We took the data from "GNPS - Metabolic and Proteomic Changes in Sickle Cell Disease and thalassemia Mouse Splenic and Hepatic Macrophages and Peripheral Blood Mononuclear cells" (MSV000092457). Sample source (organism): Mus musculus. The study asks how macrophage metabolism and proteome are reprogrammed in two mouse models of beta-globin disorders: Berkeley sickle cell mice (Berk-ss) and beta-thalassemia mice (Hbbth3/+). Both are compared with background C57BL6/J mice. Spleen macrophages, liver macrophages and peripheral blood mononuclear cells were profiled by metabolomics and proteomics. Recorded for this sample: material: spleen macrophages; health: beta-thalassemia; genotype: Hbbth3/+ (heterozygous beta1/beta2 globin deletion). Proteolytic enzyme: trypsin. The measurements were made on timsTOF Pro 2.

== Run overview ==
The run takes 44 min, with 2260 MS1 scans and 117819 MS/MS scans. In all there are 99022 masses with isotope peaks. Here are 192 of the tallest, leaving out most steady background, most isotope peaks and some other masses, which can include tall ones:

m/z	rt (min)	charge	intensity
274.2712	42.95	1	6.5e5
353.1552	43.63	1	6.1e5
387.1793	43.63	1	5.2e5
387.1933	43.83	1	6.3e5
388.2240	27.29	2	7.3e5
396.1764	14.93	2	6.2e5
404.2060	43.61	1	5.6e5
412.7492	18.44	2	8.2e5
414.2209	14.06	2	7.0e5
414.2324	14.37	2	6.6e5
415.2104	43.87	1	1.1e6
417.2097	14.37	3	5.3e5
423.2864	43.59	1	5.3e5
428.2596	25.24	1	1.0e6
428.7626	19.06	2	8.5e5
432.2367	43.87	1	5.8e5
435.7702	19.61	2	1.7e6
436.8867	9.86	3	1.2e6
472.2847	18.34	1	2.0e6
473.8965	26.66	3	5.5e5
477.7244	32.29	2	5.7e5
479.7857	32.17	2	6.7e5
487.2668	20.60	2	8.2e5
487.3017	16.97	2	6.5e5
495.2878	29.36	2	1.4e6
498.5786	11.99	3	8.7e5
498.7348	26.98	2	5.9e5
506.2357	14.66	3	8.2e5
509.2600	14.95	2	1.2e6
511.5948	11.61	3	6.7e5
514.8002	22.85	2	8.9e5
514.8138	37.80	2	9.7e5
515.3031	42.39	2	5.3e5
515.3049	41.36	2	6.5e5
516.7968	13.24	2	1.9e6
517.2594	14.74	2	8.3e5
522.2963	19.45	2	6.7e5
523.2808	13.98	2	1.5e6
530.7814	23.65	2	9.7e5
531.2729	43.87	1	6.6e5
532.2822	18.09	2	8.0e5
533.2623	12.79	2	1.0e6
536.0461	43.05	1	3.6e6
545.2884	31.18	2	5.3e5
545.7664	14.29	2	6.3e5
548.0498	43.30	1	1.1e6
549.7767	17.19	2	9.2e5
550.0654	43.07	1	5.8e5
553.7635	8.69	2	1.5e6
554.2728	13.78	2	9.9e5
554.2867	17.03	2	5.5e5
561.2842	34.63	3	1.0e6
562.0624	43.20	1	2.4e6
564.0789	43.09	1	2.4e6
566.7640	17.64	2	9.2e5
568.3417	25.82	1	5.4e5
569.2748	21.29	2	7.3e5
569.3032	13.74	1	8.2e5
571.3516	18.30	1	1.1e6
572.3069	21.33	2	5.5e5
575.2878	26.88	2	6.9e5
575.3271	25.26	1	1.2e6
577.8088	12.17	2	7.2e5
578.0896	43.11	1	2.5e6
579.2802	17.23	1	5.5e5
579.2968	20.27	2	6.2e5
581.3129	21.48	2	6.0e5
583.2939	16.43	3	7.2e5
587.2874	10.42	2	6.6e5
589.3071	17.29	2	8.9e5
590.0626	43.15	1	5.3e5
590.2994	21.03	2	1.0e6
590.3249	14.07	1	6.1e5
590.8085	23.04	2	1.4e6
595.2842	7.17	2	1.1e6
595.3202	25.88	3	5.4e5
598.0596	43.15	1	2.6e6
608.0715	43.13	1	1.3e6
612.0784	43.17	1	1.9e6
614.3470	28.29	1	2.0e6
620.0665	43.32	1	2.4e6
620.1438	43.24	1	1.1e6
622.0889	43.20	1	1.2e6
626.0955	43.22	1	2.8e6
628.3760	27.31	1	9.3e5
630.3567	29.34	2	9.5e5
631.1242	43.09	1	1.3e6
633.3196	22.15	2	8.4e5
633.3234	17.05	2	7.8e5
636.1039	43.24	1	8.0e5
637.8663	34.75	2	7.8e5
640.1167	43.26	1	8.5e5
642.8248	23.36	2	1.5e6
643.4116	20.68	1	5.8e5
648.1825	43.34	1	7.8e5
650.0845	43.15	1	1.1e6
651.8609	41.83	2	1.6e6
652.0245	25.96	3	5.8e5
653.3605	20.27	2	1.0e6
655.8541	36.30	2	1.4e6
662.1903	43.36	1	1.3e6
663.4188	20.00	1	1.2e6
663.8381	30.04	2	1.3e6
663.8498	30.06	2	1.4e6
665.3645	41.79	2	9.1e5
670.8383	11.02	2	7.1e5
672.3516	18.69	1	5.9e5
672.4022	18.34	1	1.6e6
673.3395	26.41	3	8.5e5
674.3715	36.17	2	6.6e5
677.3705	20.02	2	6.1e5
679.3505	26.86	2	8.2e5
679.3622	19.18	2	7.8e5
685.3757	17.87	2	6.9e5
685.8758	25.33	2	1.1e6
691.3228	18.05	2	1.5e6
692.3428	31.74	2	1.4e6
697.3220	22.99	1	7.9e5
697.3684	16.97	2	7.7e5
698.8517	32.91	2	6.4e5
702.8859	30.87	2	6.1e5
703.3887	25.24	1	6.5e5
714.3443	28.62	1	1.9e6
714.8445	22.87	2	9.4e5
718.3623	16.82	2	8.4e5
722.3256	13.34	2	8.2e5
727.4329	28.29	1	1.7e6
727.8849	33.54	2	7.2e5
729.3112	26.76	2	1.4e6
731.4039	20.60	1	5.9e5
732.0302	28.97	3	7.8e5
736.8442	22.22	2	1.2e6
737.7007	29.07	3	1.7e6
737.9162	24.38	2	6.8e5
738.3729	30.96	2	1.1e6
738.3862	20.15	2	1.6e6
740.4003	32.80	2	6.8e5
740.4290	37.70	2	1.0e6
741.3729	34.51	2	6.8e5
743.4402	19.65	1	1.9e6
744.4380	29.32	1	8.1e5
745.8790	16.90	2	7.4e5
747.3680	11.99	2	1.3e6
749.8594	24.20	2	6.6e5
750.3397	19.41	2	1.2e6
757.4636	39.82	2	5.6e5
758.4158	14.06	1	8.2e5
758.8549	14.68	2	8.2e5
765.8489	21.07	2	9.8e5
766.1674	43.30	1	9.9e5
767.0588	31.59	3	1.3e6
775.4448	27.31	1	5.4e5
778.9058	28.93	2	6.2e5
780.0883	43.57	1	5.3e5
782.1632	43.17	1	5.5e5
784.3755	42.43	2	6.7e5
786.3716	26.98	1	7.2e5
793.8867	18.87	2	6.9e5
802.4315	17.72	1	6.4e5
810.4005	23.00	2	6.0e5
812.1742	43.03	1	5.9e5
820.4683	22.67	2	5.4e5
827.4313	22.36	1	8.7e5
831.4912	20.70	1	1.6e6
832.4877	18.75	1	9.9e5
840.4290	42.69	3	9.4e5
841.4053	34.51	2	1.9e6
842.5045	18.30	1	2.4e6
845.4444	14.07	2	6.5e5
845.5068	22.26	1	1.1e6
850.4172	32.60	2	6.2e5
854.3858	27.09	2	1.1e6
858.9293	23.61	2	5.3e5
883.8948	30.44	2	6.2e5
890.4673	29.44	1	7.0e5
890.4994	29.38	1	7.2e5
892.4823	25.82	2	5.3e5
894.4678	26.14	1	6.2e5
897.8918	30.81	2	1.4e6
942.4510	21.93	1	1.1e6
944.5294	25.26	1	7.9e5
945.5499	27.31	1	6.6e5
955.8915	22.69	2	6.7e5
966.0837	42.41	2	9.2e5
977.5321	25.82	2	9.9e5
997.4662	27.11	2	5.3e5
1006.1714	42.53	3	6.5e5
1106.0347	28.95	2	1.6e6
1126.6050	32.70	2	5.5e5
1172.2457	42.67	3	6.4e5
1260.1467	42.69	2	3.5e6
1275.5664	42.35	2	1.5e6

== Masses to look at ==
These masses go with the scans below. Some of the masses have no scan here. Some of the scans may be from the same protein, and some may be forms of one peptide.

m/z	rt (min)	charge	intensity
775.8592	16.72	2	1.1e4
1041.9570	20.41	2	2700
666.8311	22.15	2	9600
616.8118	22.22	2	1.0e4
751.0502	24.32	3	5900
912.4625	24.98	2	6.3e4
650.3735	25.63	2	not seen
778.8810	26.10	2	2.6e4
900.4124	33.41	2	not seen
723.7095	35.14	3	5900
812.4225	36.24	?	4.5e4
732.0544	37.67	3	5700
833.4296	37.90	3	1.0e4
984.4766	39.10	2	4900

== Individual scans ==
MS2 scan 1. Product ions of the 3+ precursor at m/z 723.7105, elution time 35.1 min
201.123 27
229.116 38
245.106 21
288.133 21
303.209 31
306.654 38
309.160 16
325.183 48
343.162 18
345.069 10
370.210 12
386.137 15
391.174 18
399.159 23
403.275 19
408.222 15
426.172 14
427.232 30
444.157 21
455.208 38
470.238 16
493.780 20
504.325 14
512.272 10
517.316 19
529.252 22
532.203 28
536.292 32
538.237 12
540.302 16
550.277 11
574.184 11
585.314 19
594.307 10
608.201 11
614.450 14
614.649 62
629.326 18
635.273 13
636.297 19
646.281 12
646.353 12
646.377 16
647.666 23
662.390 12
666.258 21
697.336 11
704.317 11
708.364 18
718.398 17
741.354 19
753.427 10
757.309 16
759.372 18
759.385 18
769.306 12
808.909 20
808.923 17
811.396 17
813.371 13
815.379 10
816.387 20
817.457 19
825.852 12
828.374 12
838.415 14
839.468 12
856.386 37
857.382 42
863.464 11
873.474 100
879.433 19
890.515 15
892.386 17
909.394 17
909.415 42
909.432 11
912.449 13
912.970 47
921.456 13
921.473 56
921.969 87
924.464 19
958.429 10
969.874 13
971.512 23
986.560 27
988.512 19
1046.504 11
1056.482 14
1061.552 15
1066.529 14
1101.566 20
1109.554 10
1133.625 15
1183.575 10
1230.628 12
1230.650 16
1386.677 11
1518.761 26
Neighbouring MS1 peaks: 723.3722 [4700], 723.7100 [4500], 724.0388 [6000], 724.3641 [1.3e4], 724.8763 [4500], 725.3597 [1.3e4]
Assigned peaks: y2 (303.21), y4 (517.32), y5 (646.35), y8 (873.47), y9 (986.56), y9^2 (493.78), y11 (1230.63), y13^2 (759.39), y14^2 (808.92), y16^2 (921.47), y16^3 (614.65), b2 (229.12), b7 (753.43), b10 (1183.58), y5-17 (629.33), y16-17^2 (912.97), a2 (201.12), DIGG internal (343.16), TWED internal (532.20), PQVTWE internal (741.35), y16^2 isotope (921.97)
Candidate peptides: {"VEVPQVTWEDIGGLEDVKR": 0.99}

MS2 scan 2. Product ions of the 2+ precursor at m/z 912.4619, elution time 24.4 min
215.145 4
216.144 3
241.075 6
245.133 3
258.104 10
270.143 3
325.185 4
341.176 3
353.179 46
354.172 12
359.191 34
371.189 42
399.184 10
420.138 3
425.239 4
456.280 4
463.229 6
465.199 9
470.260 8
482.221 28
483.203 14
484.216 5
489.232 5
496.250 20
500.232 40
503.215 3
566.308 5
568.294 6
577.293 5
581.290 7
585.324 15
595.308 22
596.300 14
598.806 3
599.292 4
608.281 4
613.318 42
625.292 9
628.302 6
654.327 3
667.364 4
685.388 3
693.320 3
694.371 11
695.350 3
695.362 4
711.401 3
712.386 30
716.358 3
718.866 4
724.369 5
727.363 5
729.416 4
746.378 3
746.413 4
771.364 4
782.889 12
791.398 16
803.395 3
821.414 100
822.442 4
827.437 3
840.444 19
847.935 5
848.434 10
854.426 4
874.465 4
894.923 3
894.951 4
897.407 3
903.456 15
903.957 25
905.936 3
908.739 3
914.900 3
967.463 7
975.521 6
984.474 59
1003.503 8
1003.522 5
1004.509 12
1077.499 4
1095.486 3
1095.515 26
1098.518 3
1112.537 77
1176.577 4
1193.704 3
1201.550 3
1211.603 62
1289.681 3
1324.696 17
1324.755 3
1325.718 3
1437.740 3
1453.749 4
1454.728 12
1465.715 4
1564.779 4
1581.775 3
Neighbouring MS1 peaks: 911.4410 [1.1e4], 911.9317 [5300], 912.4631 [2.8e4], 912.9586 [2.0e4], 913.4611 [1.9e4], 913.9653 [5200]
Assigned peaks: y3 (359.19), y4 (496.25), y5 (625.29), y6 (724.37), y7 (821.41), y8 (984.47), y9 (1112.54), y10 (1211.60), y11 (1324.70), y12 (1453.75), y12^2 (727.36), y13 (1581.78), y13^2 (791.40), y14^2 (847.94), b3 (371.19), b4 (500.23), b5 (613.32), b6 (712.39), b7 (840.44), b8 (1003.50), b12 (1465.72), y3-18 (341.18), y7-18 (803.40), y8-17 (967.46), y9-17 (1095.52), y11-17^2 (654.33), y12-17^2 (718.87), y13-17 (1564.78), y13-17^2 (782.89), b3-18 (353.18), b3-17 (354.17), b4-18 (482.22), b4-17 (483.20), b5-18 (595.31), b5-17 (596.30), b6-18 (694.37), b6-17 (695.36), b7-18 (822.44), a5 (585.32), a12 (1437.74), prec-18^2 (903.46), prec-17^2 (903.96), PVEH internal (463.23), QELV internal (470.26), YPVE internal (489.23), y14^2 isotope (848.43)
Candidate peptides: {"ELQELVQYPVEHPDK": 0.99}

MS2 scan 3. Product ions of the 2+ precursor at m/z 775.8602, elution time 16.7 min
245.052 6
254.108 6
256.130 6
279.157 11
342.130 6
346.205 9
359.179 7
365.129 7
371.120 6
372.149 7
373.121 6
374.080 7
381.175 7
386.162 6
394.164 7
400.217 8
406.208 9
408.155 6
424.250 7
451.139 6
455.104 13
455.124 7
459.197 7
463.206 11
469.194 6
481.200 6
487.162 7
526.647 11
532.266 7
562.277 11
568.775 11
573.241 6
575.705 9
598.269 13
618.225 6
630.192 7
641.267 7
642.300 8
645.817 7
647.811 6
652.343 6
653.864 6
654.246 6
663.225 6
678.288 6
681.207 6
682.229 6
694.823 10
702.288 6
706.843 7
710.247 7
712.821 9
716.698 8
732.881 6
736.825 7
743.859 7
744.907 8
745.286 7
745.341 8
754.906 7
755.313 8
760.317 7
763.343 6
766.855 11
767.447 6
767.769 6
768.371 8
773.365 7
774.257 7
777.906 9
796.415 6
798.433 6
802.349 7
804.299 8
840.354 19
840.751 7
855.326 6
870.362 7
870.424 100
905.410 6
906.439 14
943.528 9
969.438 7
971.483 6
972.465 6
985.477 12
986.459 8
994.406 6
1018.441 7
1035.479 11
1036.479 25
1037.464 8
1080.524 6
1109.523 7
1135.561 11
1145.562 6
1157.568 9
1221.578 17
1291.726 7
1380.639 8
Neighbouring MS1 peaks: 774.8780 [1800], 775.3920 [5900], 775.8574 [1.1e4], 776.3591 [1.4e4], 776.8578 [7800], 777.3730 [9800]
Assigned peaks: y3 (346.21), y5 (532.27), y8 (906.44), y9 (1035.48), y11 (1221.58), y4-17 (400.22), y9-64 (971.48), y9-17 (1018.44), prec-64^2 (743.86), prec-18^2 (766.86)
Candidate peptides: {"NGASSVEM(+15.99)NLDAAQK": 0.90}

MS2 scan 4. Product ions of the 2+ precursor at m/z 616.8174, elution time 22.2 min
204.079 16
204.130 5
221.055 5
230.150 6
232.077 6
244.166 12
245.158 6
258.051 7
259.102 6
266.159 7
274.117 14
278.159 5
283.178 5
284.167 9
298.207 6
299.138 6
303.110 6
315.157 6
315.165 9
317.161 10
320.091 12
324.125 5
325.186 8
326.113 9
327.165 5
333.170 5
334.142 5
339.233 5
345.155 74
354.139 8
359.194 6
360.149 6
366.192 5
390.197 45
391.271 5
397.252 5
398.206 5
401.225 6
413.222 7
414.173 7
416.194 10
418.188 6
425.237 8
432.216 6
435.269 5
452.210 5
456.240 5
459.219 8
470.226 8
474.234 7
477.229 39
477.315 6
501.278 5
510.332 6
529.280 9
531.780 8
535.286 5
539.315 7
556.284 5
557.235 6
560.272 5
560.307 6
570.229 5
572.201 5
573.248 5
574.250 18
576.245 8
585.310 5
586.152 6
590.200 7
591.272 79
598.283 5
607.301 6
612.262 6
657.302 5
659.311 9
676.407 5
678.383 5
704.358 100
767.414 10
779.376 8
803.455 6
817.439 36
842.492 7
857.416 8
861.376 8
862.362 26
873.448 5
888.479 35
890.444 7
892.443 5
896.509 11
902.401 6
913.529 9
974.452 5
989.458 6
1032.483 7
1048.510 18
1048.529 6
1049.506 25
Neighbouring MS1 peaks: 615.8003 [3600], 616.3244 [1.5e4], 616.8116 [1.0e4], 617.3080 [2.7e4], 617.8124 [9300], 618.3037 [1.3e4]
Assigned peaks: y2 (204.13), y3 (333.17), y4 (390.20), y5 (477.23), y6 (591.27), y7 (704.36), y8 (817.44), y9 (888.48), y10 (1048.51), b3 (345.16), b4 (416.19), b5 (529.28), y3-18 (315.17), y5-18 (459.22), y6-17 (574.25), a3 (317.16), C(+57.02)A-28 internal (204.08), C(+57.02)A internal (232.08), NSG internal (259.10)
Candidate peptides: {"ALC(+57.02)ALINSGEGK": 0.99}

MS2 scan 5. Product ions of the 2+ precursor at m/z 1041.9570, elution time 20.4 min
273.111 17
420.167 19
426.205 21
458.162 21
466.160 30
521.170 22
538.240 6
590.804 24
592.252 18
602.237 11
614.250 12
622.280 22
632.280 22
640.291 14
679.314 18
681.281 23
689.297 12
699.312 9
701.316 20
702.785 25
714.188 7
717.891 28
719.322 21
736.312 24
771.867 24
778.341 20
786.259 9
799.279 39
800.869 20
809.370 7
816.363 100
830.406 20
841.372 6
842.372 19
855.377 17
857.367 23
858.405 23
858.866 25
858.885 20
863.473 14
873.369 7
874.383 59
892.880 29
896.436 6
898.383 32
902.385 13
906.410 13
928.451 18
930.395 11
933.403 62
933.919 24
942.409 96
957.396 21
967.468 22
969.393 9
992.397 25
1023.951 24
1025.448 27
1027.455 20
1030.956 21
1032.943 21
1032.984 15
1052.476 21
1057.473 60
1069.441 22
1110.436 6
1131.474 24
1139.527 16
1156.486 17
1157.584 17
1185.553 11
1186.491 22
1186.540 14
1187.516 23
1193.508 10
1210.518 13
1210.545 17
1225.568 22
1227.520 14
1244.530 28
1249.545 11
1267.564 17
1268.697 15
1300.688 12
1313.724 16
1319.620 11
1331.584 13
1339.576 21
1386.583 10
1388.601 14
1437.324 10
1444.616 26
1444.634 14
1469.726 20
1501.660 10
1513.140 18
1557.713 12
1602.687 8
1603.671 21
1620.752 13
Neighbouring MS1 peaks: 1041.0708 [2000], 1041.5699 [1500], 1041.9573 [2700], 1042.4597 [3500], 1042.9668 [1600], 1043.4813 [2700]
Assigned peaks: y7 (640.29), y10 (841.37), y11 (898.38), y14 (1210.55), y15 (1267.56), b9 (816.36), b10 (873.37), b12 (1057.47), b16 (1386.58), y7-18 (622.28), y8-18 (679.31), y9-18 (736.31), y14-17 (1193.51), y15-18 (1249.55), b6-17 (614.25), b10-18 (855.38), prec-18^2 (1032.94)
Candidate peptides: {"FPSGNQGGAGPSQGSGGGTGGSVY": 0.85}

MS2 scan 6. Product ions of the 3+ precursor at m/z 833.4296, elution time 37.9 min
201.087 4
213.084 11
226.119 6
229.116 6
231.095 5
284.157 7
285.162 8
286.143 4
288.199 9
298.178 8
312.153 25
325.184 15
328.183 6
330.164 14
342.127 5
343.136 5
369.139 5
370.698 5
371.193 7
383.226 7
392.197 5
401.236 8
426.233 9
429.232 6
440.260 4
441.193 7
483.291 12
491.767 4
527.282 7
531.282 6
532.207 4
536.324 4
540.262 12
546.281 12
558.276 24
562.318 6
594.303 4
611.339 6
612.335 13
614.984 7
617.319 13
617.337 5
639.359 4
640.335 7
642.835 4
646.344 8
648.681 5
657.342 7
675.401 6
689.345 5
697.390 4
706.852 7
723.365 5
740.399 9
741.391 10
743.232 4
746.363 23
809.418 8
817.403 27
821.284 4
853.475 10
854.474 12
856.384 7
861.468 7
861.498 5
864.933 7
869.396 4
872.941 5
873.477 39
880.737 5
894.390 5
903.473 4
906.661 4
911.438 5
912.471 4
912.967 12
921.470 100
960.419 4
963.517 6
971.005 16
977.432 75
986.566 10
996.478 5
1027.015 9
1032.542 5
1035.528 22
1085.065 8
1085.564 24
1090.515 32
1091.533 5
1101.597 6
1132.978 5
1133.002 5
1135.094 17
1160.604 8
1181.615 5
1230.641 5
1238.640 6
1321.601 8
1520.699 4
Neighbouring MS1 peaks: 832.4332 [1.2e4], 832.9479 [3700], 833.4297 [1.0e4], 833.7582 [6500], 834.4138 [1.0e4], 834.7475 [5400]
Relative to scan 1, the neutral mass is about 329.16 Da heavier. Shared peaks include scan 1's y5, y8, y9, y11 and y16^2. Moved by the same mass: that scan's b2 to 558.28 (b5 here).
Assigned peaks: y5 (646.34), y8 (873.48), y9 (986.57), y10 (1101.60), y11 (1230.64), y15^2 (872.94), y16^2 (921.47), y17^2 (971.01), y18^2 (1035.53), y19^2 (1085.07), b2 (231.10), b3 (330.16), b4 (429.23), b5 (558.28), b6 (657.34), y16-18^2 (912.47), y16-17^2 (912.97), y18-17^2 (1027.02), b2-18 (213.08), b3-18 (312.15), b5-18 (540.26), b9-18 (963.52), a4 (401.24), VPQ internal (325.18), PQVT internal (426.23)
Candidate peptides: {"ETVVEVPQVTWEDIGGLEDVKR": 0.99}

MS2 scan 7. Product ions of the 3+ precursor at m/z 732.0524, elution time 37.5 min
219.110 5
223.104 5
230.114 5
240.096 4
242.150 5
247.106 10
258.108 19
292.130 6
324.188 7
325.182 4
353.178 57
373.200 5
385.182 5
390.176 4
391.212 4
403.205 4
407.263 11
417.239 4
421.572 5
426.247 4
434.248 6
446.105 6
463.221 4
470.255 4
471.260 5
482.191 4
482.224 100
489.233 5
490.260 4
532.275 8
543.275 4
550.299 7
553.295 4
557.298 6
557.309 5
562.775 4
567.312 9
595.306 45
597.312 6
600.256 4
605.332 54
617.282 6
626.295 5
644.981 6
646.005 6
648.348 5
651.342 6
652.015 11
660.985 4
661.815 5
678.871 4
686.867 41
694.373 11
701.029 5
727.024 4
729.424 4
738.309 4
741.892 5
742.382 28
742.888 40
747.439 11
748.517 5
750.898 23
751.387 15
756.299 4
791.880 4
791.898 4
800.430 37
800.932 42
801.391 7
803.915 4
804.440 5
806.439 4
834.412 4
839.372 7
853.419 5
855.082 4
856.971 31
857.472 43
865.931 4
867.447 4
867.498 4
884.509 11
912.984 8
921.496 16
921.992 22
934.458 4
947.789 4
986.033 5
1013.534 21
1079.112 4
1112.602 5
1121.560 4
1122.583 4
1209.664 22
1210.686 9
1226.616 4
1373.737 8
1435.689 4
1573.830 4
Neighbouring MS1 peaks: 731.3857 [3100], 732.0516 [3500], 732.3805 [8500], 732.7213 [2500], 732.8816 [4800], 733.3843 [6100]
Assigned peaks: y3 (407.26), y6 (747.44), y7 (884.51), y8 (1013.53), y9 (1112.60), y10 (1209.66), y10^2 (605.33), y11^2 (686.87), y12^2 (750.90), y13^2 (800.43), y14^2 (856.97), y15^2 (921.50), b3 (353.18), b4 (482.22), b5 (595.31), b6 (694.37), y6-18 (729.42), y7-17^2 (434.25), y12-18^2 (741.89), y12-17^2 (742.38), y15-17^2 (912.98), b7-18 (804.44), a3 (325.18), a5 (567.31), QE-28 internal (230.11), QE-18 internal (240.10), LQ internal (242.15), QE internal (258.11), QY internal (292.13), YPVE internal (489.23), y12-17^2 isotope (742.89), y13^2 isotope (800.93), y14^2 isotope (857.47), y15^2 isotope (921.99)
Candidate peptides: {"(-18.01)-ELQELVQYPVEHPDKFLK": 0.75}

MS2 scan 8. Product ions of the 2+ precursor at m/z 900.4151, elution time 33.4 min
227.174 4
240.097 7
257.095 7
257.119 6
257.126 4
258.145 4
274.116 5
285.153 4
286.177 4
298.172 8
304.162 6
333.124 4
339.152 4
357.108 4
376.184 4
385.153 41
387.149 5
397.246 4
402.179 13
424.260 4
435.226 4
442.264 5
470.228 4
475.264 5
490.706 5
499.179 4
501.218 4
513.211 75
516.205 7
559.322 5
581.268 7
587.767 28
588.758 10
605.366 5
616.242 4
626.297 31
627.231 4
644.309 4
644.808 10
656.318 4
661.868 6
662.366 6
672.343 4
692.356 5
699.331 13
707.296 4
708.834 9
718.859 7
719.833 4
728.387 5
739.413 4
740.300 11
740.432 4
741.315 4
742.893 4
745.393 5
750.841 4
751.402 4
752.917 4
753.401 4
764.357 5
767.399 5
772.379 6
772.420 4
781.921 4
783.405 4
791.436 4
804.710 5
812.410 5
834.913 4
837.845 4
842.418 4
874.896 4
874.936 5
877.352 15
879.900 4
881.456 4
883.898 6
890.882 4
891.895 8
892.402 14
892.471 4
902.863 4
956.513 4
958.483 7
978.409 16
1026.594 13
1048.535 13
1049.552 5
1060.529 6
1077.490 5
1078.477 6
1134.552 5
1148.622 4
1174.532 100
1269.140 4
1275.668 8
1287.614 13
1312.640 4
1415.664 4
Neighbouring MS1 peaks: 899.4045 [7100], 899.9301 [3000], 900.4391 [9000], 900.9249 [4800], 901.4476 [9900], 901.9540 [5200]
Assigned peaks: y2 (304.16), y5 (740.30), y6 (877.35), y7 (978.41), y8 (1077.49), y9 (1174.53), y9^2 (587.77), y10 (1287.61), y10^2 (644.31), y11 (1415.66), y12^2 (772.38), b2 (257.10), b3 (385.15), b4 (513.21), b5 (626.30), b9 (1060.53), y11-18^2 (699.33), prec-17^2 (891.90), QQ internal (257.13), prec-17^2 isotope (892.40)
Candidate peptides: {"C(+39.99)IQQLPVTHFC(+57.02)EER": 0.75}

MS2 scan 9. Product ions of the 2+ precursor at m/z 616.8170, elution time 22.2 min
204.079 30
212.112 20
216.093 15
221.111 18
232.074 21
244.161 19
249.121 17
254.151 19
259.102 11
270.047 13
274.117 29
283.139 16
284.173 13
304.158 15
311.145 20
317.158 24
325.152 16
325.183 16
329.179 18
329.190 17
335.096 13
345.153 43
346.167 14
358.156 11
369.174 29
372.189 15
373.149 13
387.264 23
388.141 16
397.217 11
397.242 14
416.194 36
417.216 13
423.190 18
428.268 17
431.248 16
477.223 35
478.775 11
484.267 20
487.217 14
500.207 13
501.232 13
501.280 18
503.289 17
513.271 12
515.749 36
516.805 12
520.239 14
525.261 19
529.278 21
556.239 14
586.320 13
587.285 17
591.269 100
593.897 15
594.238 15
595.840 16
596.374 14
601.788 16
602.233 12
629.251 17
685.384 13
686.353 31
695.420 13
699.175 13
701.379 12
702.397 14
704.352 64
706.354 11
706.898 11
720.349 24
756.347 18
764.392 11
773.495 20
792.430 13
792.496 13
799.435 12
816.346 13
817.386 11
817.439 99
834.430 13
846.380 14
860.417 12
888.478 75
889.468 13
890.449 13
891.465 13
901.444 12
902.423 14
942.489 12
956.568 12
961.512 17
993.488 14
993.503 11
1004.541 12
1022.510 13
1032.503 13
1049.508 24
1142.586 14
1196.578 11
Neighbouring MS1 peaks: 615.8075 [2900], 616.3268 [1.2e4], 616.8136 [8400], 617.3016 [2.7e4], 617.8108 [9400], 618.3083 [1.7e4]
The same precursor as scan 4 and at about the same time. Shared peaks include scan 4's b3, b4, b5, y5, y6, y7, y8 and y9.
Assigned peaks: y5 (477.22), y6 (591.27), y7 (704.35), y8 (817.44), y9 (888.48), b3 (345.15), b4 (416.19), b5 (529.28), y4-18 (372.19), y7-18 (686.35), y8-18 (799.44), y10-18^2 (515.75), a3 (317.16), a5 (501.28), NSG internal (259.10), NSGE internal (388.14)
Candidate peptides: {"ALC(+57.02)ALINSGEGK": 0.90}

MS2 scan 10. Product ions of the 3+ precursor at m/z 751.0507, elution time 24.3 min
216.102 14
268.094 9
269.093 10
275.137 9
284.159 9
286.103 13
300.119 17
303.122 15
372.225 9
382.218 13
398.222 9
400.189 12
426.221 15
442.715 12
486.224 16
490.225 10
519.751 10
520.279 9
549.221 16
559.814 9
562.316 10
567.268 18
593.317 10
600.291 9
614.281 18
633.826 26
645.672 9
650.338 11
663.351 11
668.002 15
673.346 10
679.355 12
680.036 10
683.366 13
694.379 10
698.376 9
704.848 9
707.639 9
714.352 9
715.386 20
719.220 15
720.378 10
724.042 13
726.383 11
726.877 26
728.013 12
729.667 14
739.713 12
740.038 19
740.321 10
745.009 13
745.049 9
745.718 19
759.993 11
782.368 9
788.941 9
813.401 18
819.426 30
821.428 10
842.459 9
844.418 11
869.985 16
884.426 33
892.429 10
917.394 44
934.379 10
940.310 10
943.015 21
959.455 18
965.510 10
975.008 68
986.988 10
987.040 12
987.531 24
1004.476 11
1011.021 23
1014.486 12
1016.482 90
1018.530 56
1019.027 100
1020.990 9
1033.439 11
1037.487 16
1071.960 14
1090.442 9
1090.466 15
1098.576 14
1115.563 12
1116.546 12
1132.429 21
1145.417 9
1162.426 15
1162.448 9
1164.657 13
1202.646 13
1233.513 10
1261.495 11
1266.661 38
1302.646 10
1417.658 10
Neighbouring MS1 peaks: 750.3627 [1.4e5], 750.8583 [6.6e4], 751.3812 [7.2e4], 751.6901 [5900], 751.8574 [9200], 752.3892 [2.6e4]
Assigned peaks: y6 (813.40), y7 (884.43), y7^2 (442.72), y9 (1098.58), y11 (1266.66), y11^2 (633.83), y13^2 (726.38), y15^2 (819.43), y18^2 (975.01), y19^2 (1018.53), y19^3 (679.36), b2 (216.10), b4 (400.19), b6 (614.28), b19^2 (965.51), y18-64^2 (943.02), b3-17 (286.10), b8-18 (782.37), a3 (275.14), prec-18^3 (745.05), SPD internal (300.12), SVGK internal (372.23), y19^2 isotope (1019.03)
Candidate peptides: {"SQSPDVSVGKPATIATNLYM(+15.99)R": 0.99}

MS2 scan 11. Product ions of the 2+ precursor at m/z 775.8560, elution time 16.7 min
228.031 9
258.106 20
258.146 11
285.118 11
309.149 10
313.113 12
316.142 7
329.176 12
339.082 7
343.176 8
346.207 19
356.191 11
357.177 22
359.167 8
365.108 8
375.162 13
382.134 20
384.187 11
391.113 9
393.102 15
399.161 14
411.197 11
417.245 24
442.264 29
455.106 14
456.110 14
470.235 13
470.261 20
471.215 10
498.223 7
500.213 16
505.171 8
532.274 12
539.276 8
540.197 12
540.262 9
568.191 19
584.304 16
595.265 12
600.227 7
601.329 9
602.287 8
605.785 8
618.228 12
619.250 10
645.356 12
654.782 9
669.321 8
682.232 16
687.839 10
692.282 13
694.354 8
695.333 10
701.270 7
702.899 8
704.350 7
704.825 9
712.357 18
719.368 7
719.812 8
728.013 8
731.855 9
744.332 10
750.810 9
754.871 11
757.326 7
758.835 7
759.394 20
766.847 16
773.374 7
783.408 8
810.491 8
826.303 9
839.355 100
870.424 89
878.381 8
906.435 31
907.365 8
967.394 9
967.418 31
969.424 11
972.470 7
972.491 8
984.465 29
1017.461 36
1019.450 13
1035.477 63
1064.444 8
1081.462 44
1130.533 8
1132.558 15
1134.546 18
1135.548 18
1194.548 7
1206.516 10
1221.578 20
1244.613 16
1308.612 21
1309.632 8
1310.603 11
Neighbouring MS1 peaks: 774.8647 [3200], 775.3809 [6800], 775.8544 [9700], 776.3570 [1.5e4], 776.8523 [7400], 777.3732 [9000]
Same precursor as scan 3 and at about the same time. Recurring here: scan 3's y3, y5, y8, y9 and y11.
Assigned peaks: y3 (346.21), y4 (417.25), y5 (532.27), y6 (645.36), y7 (759.39), y8 (906.44), y9 (1035.48), y10 (1134.55), y11 (1221.58), y12 (1308.61), b10 (1019.45), y2-17 (258.15), y9-18 (1017.46), y11-18^2 (602.29), y12-64 (1244.61), b4-17 (313.11), b5-18 (399.16), prec-18^2 (766.85), y10 isotope (1135.55)
Candidate peptides: {"NGASSVEM(+15.99)NLDAAQK": 0.99}
Further peaks fit a co-eluting peptide: AGEVINQPM(+15.99)M(+15.99)MAAR [z=2] - b4 (357.18), b5 (470.26), b6 (584.30), y5 (595.27), b7 (712.36), y7 (839.36), y8 (967.42), y9 (1081.46), y10 (1194.55)

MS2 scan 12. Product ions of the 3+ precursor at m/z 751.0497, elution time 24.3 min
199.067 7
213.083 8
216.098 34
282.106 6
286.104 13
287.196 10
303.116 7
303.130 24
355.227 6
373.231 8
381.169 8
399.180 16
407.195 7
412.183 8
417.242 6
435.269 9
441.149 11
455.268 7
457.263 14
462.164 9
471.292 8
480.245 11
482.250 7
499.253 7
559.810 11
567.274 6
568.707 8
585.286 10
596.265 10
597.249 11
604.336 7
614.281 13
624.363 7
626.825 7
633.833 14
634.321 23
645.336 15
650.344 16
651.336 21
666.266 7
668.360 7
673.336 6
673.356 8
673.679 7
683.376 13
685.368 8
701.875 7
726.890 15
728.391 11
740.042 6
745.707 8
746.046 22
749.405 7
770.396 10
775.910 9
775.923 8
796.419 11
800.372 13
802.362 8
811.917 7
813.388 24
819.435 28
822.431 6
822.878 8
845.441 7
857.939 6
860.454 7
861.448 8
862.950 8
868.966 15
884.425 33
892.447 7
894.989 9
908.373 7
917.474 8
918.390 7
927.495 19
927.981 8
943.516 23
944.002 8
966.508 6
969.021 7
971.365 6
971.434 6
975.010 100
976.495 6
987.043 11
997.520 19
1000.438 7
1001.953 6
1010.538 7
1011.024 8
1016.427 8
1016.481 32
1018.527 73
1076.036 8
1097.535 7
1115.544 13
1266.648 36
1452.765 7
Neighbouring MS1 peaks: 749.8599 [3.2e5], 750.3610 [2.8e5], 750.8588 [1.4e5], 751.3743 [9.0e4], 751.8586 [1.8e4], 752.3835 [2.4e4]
The same precursor as scan 10 and at about the same time. The peaks in common include that scan's b6, y6, y7, y11, y11^2, y15^2, y18^2 and y19^2.
Assigned peaks: y6 (813.39), y6^2 (407.20), y7 (884.43), y8 (997.52), y8^2 (499.25), y11 (1266.65), y11^2 (633.83), y14^2 (775.92), y15^2 (819.44), y16^2 (868.97), y18^2 (975.01), y18^3 (650.34), y19^2 (1018.53), b2 (216.10), b3 (303.13), b6 (614.28), b8 (800.37), b16^2 (770.40), y16-17^2 (860.45), y17-18^2 (917.47), y18-17^2 (966.51), b3-17 (286.10), b6-18 (596.27), b6-17 (597.25)
Candidate peptides: {"SQSPDVSVGKPATIATNLYM(+15.99)R": 0.99}

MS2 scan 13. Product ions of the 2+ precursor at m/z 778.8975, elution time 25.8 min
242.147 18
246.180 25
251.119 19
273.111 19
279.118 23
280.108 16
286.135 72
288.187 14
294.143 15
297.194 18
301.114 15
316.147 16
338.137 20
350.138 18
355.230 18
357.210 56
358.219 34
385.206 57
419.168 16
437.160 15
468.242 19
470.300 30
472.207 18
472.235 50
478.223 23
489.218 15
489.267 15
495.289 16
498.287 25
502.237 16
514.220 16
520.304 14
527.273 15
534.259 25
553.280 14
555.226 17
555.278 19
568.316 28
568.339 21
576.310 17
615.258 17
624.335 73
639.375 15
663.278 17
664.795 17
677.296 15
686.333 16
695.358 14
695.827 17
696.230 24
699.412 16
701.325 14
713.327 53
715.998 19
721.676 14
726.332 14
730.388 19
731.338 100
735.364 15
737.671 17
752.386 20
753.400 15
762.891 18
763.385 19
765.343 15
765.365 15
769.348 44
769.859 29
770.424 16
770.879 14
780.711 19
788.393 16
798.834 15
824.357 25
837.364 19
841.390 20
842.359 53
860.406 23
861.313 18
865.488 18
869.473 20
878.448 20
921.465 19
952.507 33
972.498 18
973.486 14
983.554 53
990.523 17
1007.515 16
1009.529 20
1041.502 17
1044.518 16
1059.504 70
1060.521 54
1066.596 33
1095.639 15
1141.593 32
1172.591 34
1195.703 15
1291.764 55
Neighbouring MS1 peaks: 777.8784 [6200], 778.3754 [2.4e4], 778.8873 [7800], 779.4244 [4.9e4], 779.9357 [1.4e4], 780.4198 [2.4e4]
Assigned peaks: y2 (246.18), y6 (731.34), y9 (1059.50), y10 (1172.59), b3 (286.14), b4 (385.21), b5 (498.29), y6-18 (713.33), y7-18 (841.39), y7-17 (842.36), y8-17^2 (478.22), y9-18 (1041.50), a4 (357.21)
Candidate peptides: {"LGDVISIQP(+15.99)C(+57.02)PDVK": 0.20, "LGDVISIQPC(+57.02)P(+15.99)DVK": 0.20}
Localization is not certain.

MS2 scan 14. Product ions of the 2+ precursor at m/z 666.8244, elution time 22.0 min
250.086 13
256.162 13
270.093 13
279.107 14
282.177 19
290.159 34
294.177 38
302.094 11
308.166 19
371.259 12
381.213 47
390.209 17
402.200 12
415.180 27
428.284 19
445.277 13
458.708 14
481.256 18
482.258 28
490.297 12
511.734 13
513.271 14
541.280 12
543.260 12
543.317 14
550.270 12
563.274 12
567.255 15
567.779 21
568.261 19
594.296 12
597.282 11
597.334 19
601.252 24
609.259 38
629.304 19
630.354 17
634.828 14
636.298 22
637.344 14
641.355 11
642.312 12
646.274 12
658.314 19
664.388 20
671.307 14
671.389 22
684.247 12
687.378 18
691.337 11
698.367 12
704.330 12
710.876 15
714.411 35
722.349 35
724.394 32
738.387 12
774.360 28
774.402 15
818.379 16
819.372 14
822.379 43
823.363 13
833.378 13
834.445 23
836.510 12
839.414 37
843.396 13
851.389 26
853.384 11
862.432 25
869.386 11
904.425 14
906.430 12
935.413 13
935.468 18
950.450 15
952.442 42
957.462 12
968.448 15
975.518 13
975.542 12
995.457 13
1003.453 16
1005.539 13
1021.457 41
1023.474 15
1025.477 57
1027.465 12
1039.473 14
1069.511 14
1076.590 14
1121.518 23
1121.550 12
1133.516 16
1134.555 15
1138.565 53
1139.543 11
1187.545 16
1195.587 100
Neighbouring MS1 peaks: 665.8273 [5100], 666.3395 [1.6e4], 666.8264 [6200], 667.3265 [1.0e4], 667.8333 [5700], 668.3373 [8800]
Assigned peaks: y2 (294.18), y3 (381.21), y4 (482.26), y6 (724.39), y7 (839.41), y8 (968.45), y9 (1025.48), y10 (1138.57), y11 (1195.59), b3 (308.17), b6 (609.26), b7 (722.35), b8 (851.39), b9 (952.44), b10 (1039.47), y7-17 (822.38), y8-18 (950.45), y10-17 (1121.55), b3-18 (290.16), b7-18 (704.33), b8-18 (833.38), b10-18 (1021.46), prec-17^2 (658.31), IGED internal (415.18)
Candidate peptides: {"HGIGEDLETSFK": 0.99}

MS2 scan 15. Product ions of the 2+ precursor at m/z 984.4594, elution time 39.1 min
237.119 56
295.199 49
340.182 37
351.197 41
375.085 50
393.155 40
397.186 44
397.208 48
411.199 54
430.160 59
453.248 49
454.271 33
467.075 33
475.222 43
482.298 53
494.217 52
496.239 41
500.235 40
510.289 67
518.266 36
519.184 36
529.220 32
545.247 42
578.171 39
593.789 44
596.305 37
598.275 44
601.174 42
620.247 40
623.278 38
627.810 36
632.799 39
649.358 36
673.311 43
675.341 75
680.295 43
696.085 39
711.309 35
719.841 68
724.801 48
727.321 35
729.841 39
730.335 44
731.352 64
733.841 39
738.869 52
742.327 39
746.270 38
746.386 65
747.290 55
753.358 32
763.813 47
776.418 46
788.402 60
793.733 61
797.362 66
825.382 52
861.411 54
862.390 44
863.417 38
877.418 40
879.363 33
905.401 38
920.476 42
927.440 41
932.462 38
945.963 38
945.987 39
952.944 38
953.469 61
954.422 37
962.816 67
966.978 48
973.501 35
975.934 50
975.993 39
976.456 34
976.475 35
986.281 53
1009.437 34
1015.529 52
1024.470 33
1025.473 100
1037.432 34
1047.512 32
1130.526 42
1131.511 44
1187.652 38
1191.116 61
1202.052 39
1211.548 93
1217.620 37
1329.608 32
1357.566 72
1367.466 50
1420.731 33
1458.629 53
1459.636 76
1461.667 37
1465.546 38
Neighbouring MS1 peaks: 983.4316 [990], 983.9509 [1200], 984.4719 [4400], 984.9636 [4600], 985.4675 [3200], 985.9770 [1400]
Assigned peaks: y6 (675.34), y8 (861.41), y11 (1357.57), y12 (1458.63), b4 (397.21), b5 (510.29), a5 (482.30), prec-17^2 (975.93), y12 isotope (1459.64)
Candidate peptides: {"GPELLTMW(+31.99)FGESEANVR": 0.25, "GPELLTM(+31.99)WFGESEANVR": 0.15}
Localization is not certain.

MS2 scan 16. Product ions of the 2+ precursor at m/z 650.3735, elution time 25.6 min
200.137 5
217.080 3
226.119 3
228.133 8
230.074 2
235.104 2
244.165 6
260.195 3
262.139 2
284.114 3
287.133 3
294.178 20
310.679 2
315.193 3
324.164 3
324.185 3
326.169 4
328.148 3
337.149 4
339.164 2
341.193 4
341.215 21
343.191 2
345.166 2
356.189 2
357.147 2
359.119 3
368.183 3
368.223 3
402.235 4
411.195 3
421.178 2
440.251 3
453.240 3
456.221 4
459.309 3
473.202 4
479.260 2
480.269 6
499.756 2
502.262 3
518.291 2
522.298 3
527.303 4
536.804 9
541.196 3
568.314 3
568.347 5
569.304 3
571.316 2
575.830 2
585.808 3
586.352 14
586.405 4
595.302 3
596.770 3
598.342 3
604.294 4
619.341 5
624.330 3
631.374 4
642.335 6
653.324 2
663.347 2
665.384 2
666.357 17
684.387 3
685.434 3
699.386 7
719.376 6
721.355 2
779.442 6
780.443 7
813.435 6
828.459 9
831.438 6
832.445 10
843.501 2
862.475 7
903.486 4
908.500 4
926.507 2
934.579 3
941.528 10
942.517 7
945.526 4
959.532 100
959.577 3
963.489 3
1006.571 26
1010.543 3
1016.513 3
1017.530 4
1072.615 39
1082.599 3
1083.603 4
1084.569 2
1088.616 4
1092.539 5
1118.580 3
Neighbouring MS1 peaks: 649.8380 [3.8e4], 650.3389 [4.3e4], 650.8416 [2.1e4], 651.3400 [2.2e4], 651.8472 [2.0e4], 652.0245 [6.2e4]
Assigned peaks: y2 (294.18), y4 (522.30), y5 (619.34), y7 (862.48), y8 (959.53), y8^2 (480.27), y9 (1072.62), y9^2 (536.80), b2 (228.13), b3 (341.22), b9 (1006.57), y8-18 (941.53), y8-17 (942.52), b10-18^2 (568.31), a2 (200.14), PLD internal (326.17), PSR internal (341.19), PSRPLD internal (666.36)
Candidate peptides: {"NILPSRPLDFK": 0.99}

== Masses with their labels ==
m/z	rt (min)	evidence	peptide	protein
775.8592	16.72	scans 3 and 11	NGASSVEM(+15.99)NLDAAQK	Slfn1
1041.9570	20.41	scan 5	FPSGNQGGAGPSQGSGGGTGGSVY	Vcp
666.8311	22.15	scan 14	HGIGEDLETSFK	Slfn1
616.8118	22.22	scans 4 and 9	ALC(+57.02)ALINSGEGK	Slfn1
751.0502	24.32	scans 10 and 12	SQSPDVSVGKPATIATNLYM(+15.99)R	Slfn1
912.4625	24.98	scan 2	ELQELVQYPVEHPDK	Vcp
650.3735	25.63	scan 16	NILPSRPLDFK	Slfn1
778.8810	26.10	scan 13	LGDVISIQP(+15.99)C(+57.02)PDVK (only a guess)	Vcp, if the peptide is right
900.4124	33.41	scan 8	C(+39.99)IQQLPVTHFC(+57.02)EER (uncertain)	Slfn1, if the peptide is right
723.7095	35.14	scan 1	VEVPQVTWEDIGGLEDVKR	Vcp
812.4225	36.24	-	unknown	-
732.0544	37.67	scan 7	(-18.01)-ELQELVQYPVEHPDKFLK (uncertain)	Vcp, if the peptide is right
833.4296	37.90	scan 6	ETVVEVPQVTWEDIGGLEDVKR	Vcp
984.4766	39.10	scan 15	GPELLTMW(+31.99)FGESEANVR (only a guess)	Vcp, if the peptide is right

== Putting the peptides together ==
- Scans 1, 2, 5 and 6: 4 peptides of Transitional endoplasmic reticulum ATPase (Vcp, Q01853). These scans cover residues 466-502 and 773-796 of its 806 residues. Scans 7, 13 and 15 may belong here too.
- Scans 3, 4, 9, 10, 11, 12, 14 and 16: 5 peptides of Schlafen family member 1 (Slfn1, Q9Z0I7). These scans cover residues 43-54, 69-91 and 104-139 of its 337 residues. Scan 8 may belong here too.